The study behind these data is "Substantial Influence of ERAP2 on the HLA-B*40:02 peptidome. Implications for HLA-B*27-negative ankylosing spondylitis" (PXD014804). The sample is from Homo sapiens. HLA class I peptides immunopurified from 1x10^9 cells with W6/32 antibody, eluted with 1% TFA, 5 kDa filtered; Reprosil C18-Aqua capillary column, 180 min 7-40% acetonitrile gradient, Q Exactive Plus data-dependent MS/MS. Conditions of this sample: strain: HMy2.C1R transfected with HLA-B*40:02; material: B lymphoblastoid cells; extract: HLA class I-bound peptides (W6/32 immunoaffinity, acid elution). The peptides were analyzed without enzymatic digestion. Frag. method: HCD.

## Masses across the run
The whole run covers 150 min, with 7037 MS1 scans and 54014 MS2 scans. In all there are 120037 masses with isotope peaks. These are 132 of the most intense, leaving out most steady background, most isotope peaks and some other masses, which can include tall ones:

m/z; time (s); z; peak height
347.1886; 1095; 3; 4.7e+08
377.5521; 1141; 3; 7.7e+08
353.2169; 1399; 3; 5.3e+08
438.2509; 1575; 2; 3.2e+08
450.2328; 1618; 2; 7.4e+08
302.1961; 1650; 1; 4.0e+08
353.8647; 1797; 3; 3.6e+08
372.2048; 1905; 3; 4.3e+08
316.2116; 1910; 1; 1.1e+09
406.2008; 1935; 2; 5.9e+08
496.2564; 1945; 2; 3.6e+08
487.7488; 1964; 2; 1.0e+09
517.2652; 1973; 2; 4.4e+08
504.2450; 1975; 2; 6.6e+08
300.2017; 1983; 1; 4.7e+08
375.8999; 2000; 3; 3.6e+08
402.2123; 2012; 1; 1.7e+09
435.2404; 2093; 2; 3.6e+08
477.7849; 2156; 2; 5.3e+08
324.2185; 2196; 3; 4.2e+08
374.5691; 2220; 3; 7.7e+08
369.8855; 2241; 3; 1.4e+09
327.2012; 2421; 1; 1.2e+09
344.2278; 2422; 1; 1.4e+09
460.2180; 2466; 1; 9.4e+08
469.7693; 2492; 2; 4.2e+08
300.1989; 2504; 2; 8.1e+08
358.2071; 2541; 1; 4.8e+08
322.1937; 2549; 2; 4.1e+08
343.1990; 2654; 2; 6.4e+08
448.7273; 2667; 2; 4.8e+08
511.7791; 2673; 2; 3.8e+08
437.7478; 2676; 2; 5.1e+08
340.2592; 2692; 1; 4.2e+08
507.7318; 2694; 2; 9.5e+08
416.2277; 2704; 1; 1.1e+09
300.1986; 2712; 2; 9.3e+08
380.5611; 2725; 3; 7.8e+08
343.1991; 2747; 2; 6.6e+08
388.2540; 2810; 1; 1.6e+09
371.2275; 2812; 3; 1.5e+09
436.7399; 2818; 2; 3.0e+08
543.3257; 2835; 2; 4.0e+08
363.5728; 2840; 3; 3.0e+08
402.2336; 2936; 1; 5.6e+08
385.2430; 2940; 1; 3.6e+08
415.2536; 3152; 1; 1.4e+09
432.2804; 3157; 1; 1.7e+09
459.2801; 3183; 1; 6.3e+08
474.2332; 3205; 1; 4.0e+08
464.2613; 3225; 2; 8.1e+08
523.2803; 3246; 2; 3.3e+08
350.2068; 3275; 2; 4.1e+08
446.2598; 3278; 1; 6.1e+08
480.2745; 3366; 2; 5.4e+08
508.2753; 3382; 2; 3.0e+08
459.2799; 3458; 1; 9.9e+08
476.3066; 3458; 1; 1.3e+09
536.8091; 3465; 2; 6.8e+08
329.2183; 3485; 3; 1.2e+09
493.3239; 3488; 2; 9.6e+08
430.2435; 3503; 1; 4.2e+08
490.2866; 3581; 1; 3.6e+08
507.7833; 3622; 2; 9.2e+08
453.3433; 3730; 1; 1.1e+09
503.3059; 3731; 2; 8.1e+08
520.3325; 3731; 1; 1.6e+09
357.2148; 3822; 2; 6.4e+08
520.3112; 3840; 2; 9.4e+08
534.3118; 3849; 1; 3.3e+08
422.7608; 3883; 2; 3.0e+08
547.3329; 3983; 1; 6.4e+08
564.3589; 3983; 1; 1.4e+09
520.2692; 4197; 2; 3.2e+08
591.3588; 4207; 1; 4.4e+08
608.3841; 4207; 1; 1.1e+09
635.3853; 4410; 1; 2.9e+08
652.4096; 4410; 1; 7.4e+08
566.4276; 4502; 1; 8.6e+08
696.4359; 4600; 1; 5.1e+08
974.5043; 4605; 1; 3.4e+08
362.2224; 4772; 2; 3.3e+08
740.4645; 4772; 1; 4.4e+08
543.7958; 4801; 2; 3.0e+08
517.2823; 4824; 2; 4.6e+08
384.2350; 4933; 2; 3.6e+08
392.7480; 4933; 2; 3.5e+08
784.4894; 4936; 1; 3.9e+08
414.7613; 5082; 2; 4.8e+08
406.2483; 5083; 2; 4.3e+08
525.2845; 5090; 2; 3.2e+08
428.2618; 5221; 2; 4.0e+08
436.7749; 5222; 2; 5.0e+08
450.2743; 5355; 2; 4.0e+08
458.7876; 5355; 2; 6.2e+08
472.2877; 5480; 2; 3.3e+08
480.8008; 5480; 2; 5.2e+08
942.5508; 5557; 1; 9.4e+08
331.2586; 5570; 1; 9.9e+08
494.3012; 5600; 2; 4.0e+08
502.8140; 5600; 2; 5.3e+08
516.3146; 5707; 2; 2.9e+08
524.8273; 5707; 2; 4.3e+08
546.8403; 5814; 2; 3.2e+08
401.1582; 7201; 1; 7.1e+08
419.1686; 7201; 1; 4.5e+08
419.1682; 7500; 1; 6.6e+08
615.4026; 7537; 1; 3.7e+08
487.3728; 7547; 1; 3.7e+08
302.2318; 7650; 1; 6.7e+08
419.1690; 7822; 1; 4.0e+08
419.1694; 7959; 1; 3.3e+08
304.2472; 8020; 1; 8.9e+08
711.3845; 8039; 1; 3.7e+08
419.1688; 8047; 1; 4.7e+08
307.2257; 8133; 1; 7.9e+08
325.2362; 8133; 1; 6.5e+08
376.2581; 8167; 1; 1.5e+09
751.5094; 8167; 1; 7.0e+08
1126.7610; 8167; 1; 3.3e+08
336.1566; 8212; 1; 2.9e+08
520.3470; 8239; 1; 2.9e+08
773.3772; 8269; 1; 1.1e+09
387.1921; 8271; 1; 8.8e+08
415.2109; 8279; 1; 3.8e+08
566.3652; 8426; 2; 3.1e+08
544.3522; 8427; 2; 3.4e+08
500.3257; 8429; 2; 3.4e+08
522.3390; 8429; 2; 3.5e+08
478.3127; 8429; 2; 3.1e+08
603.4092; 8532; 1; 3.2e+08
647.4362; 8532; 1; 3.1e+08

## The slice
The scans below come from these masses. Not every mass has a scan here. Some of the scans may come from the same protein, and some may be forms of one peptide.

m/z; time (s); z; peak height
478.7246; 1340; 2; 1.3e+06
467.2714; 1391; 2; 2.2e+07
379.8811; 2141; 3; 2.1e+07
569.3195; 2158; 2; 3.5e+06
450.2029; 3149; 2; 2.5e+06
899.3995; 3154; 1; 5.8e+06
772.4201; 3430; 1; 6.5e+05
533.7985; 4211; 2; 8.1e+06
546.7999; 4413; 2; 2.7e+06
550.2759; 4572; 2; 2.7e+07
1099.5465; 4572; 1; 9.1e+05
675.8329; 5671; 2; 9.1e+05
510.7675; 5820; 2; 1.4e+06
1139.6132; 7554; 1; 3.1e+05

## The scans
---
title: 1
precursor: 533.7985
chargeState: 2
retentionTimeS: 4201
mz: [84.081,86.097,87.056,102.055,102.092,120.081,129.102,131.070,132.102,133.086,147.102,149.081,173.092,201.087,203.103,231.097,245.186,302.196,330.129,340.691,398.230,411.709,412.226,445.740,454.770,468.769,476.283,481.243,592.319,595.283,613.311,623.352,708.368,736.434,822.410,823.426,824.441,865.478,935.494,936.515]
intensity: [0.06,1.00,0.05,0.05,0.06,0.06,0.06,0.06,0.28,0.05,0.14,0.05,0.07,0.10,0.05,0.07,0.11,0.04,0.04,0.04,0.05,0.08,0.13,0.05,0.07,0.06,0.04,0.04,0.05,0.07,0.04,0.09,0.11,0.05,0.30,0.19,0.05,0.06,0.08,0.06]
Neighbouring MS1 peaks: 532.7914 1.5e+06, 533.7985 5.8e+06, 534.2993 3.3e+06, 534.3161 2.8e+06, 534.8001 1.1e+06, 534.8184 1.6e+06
Peak annotations: immonium L/I 86.10; immonium N 87.06; immonium E 102.06; y1 132.10; a2 203.10; b2 231.10; y2 245.19; b7²⁺ 411.71; b4 481.24; b5 595.28; b6 708.37; b7 822.41; b8 935.49
Candidates:
  TEIHNINII (prob. 99%)
Source protein: Outer kinetochore KNL1 complex subunit KNL1 (KNL1, Q8NG31)

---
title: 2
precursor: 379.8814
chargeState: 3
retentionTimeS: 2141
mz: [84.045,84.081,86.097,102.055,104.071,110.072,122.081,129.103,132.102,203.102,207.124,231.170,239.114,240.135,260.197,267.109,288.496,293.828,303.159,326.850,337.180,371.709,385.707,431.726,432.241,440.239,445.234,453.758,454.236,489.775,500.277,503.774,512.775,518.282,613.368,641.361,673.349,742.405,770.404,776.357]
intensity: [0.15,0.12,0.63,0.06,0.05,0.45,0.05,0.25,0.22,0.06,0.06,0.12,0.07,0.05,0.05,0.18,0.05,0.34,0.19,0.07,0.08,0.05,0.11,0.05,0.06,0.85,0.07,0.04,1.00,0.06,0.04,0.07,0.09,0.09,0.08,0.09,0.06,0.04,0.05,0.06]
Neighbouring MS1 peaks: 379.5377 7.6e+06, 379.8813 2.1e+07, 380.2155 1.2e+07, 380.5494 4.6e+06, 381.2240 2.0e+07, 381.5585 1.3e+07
Peak annotations: immonium E-H2O 84.05; immonium L/I 86.10; immonium E 102.06; immonium H 110.07; y1 132.10; y2 231.17; a2 239.11; b2 267.11; b5²⁺ 337.18; b6²⁺ 385.71; b7-H2O²⁺ 445.23; b7²⁺ 454.24; b8²⁺ 503.77; b5 673.35; b6 770.40
Candidates:
  HEHRLPHVL (prob. 99%)
Source protein: Cleavage and polyadenylation specificity factor subunit 5 (NUDT21, O43809)

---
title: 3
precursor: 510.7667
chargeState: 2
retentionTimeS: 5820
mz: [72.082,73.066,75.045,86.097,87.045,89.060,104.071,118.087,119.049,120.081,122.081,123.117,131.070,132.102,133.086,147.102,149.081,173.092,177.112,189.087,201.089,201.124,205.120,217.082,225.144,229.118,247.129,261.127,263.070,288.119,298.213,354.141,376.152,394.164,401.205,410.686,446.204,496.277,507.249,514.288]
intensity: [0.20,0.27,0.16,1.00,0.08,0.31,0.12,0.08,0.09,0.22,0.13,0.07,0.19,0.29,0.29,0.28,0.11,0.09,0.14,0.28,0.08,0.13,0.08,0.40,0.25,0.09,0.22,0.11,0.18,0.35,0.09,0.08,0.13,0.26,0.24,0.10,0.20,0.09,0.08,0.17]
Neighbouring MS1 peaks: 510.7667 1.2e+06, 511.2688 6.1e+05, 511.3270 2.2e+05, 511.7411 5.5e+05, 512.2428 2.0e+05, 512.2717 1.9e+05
Peak annotations: immonium L/I 86.10; y1 132.10; internal EA-CO 173.09; a2 189.09; internal EA 201.09; b2 217.08; y2-H2O 229.12; y2 247.13; internal IM[Oxidation] 261.13; internal M[Oxidation]D 263.07; b3 288.12; internal ALL 298.21; y3-H2O 376.15; y3 394.16; b4 401.21; b5-H2O 496.28; y4 507.25; b5 514.29
Candidates:
  SEALLIM[Oxidation]DL (prob. 99%)
Source protein: Deubiquitinase MYSM1 (MYSM1, Q5VVJ2)

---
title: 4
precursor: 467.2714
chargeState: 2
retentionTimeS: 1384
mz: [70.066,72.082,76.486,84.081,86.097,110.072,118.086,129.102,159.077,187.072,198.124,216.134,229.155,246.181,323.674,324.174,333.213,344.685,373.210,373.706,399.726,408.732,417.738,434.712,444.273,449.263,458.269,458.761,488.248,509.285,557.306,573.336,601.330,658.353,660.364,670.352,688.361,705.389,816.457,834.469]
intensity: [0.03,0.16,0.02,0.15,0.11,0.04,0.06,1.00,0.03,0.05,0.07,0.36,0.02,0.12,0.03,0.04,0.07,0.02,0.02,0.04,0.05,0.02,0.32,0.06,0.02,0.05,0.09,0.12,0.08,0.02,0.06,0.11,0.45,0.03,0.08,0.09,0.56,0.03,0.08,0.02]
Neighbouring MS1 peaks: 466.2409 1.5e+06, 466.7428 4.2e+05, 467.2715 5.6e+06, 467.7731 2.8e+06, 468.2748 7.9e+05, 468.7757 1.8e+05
Peak annotations: immonium V 72.08; immonium K-NH3 84.08; immonium L/I 86.10; y1 118.09; internal SK-H2O 198.12; internal SK 216.13; y2-NH3 229.16; y2 246.18; y3 333.21; b6²⁺ 344.69; b7-H2O²⁺ 399.73; b7²⁺ 408.73; precursor-H2O²⁺ 458.27; precursor-NH3²⁺ 458.76; b4 488.25; a5 573.34; b5 601.33; a6 660.36; b6-H2O 670.35; b6 688.36; b7 816.46
Candidates:
  RETTISKV (prob. 98%)
Source protein: WD repeat-containing protein 3 (WDR3, Q9UNX4)

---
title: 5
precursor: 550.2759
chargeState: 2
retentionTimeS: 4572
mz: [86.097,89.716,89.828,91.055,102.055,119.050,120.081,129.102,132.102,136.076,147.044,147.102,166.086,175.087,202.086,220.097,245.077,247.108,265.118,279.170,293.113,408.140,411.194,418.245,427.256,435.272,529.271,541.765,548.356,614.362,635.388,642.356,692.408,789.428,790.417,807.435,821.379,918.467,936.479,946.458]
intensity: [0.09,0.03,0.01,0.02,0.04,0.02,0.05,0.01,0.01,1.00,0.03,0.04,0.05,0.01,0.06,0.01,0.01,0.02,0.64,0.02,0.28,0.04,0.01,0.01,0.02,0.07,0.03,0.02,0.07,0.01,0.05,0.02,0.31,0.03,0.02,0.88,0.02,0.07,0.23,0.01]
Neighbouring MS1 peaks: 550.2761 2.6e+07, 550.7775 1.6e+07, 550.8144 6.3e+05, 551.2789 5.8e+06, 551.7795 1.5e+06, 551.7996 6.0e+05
Peak annotations: immonium L/I 86.10; immonium E 102.06; immonium F 120.08; immonium Y 136.08; y1 166.09; internal ED 245.08; a2 265.12; y2 279.17; b2 293.11; b3 408.14; b7²⁺ 411.19; y3-NH3 418.25; y3 435.27; precursor-NH3²⁺ 541.77; y4 548.36; y5 635.39; y6 692.41; y7-H2O 789.43; y7-NH3 790.42; y7 807.44; b7 821.38; y8-H2O 918.47; y8 936.48
Candidates:
  YEDGSIRIF (prob. 99%)
Source protein: WD repeat-containing protein 3 (WDR3, Q9UNX4)

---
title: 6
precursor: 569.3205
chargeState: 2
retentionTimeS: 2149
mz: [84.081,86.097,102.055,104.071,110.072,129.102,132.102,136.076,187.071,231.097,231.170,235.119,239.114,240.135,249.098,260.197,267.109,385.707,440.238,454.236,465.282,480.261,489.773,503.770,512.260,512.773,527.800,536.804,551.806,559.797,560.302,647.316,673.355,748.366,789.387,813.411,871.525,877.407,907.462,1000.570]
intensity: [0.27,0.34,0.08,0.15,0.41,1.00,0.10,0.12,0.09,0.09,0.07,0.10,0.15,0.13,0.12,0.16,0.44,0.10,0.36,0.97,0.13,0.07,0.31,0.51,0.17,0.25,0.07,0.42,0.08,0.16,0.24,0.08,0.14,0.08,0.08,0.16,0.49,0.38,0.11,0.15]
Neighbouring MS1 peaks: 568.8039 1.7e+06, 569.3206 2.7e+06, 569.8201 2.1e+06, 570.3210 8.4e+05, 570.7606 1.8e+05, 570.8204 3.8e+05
Same neutral mass as scan 2, at another charge and at about the same time. Recurring here: scan 2's b2, b5, b6²⁺, b7²⁺, b8²⁺, y1 and y2.
Peak annotations: immonium L/I 86.10; immonium E 102.06; immonium H 110.07; y1 132.10; y2 231.17; internal PH 235.12; a2 239.11; b2-H2O 249.10; b2 267.11; b6²⁺ 385.71; b7²⁺ 454.24; y4 465.28; b8²⁺ 503.77; b5 673.36; y7 871.53; b7 907.46; y8 1000.57
Candidates:
  HEHRLPHVL (prob. 99%)
Source protein: Cleavage and polyadenylation specificity factor subunit 5 (NUDT21, O43809)

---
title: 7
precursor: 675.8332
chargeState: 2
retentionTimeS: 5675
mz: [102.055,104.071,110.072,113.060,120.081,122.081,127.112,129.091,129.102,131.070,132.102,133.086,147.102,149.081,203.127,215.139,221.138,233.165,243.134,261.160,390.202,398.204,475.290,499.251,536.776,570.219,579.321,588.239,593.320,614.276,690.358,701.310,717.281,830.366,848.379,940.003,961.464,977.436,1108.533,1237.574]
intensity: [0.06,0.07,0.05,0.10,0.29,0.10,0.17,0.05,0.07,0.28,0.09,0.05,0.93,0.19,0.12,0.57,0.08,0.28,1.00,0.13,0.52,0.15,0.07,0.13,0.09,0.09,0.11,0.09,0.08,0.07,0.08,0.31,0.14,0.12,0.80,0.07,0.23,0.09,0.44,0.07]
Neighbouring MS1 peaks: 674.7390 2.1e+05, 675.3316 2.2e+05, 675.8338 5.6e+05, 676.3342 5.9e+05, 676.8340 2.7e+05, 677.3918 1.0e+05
Peak annotations: immonium E 102.06; immonium H 110.07; immonium F 120.08; y1 132.10; a2 215.14; internal FI-CO 233.17; b2 243.13; internal FI 261.16; b3 390.20; y3 398.20; y4 499.25; y5 614.28; y6 701.31; y7-H2O 830.37; y7 848.38; y8 961.46; y9 1108.53; y10 1237.57
Candidates:
  IEFIFSDTHEL (prob. 99%)
Source protein: Protein mono-ADP-ribosyltransferase PARP4 (PARP4, Q9UKK3)

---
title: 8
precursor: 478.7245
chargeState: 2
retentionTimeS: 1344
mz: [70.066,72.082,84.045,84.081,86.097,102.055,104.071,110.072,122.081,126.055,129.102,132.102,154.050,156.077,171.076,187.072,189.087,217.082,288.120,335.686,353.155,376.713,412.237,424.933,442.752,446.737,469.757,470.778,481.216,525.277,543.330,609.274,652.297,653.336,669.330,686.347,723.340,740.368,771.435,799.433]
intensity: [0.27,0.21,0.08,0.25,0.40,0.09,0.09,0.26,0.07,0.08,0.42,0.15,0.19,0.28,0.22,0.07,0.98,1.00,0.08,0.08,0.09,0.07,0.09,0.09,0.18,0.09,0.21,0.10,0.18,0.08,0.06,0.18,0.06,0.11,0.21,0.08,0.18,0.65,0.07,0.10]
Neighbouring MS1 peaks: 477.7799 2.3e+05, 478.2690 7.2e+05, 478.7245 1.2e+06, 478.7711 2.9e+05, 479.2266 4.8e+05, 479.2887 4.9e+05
Peak annotations: immonium E-H2O 84.05; immonium L/I 86.10; immonium E 102.06; immonium H 110.07; y1 132.10; a2 189.09; b2 217.08; b3 288.12; internal SHQ 353.16; internal SHQQ 481.22; y4 525.28; y6 669.33; y7-NH3 723.34; y7 740.37
Candidates:
  SEAGSHQQL (prob. 99%)
Source protein: Leucine-rich repeats and immunoglobulin-like domains protein 2 (LRIG2, O94898)

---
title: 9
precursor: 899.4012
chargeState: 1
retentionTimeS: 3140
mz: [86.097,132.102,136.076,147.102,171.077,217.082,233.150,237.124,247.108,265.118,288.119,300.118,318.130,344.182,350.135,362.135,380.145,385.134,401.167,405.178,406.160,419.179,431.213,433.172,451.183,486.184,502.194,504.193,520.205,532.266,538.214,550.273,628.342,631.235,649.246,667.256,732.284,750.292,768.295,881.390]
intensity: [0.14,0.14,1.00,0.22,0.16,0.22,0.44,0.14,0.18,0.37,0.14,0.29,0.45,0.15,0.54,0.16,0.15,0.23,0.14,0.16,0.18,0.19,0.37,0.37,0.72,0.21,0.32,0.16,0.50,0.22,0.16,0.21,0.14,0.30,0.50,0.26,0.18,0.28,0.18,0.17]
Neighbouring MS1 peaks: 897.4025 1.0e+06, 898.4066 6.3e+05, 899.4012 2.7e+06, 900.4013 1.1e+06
Peak annotations: immonium L/I 86.10; y1 132.10; immonium Y 136.08; internal SE 217.08; y2 233.15; internal YT-CO 237.12; internal YT-H2O 247.11; internal YT 265.12; internal TSE-H2O 300.12; internal TSE 318.13; y3-H2O 344.18; b3 350.14; internal DYT-H2O 362.14; internal DYT 380.15; internal TSET 419.18; y4-H2O 431.21; b4-H2O 433.17; b4 451.18; b5-H2O 520.21; y5-H2O 532.27; b5 538.21; y5 550.27; b6-H2O 649.25; b6 667.26; b7-H2O 750.29; precursor-H2O 881.39
Candidates:
  ADYTSETL (prob. 99%)
Source protein: WD repeat- and FYVE domain-containing protein 4 (WDFY4, Q6ZS81)

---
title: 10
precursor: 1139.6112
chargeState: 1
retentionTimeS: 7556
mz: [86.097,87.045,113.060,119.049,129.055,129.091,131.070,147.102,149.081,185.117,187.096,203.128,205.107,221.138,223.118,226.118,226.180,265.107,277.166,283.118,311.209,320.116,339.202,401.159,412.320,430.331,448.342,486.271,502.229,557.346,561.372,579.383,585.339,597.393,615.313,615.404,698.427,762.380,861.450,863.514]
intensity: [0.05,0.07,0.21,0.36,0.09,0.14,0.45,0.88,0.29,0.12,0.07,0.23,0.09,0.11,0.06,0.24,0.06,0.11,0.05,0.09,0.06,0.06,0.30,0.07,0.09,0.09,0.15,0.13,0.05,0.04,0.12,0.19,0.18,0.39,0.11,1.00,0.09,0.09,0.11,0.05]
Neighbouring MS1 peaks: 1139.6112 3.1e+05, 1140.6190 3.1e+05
Peak annotations: immonium L/I 86.10; b4 502.23; b5 615.31; b6 762.38; b7 861.45
Candidates:
  FEPQIFVIF (prob. 90%)
Source protein: Protein mono-ADP-ribosyltransferase TIPARP (TIPARP, Q7Z3E1)

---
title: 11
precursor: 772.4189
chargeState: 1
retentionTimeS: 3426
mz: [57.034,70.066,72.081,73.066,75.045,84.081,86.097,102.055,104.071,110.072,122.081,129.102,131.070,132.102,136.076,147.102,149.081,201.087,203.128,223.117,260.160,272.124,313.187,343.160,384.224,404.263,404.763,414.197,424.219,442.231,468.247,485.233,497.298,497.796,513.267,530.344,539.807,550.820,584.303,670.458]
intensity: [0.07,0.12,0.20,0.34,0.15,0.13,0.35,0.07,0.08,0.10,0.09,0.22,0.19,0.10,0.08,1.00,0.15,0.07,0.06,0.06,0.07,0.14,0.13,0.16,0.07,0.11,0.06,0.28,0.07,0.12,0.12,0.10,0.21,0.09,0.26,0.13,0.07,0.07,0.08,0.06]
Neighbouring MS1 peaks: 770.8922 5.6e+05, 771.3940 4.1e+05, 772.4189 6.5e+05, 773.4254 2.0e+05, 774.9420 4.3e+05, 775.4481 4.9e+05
Peak annotations: immonium V 72.08; immonium E 102.06; b2 201.09; y3 260.16; b3 272.12; y4-H2O 313.19; b4 343.16; b5-H2O 424.22; b5 442.23; b6 513.27; b7 584.30
Candidates:
  AEAAVAAVA (prob. 60%)
  AEAAAVAGL (prob. 30%)

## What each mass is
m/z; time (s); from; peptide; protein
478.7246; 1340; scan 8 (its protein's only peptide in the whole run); SEAGSHQQL; LRIG2 (rests on one peptide)
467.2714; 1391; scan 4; RETTISKV; WDR3
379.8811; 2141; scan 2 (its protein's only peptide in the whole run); HEHRLPHVL; NUDT21 (rests on one peptide)
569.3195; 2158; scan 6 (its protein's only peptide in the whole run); HEHRLPHVL; NUDT21 (rests on one peptide)
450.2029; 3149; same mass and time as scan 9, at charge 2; ADYTSETL; WDFY4
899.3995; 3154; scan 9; ADYTSETL; WDFY4
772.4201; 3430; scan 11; AEAAVAAVA (uncertain); -
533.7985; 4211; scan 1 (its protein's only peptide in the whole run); TEIHNINII; KNL1 (rests on one peptide)
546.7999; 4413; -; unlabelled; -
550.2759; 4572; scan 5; YEDGSIRIF; WDR3
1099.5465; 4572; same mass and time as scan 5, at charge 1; YEDGSIRIF; WDR3
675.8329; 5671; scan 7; IEFIFSDTHEL; PARP4
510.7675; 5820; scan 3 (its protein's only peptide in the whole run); SEALLIM[Oxidation]DL; MYSM1 (rests on one peptide)
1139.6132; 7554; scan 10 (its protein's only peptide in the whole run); FEPQIFVIF; TIPARP (rests on one peptide)

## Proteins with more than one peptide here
- Scans 4 and 5: 2 peptides of WD repeat-containing protein 3 (WDR3, Q9UNX4). These scans cover residues 84-92 and 881-888 of its 943 residues.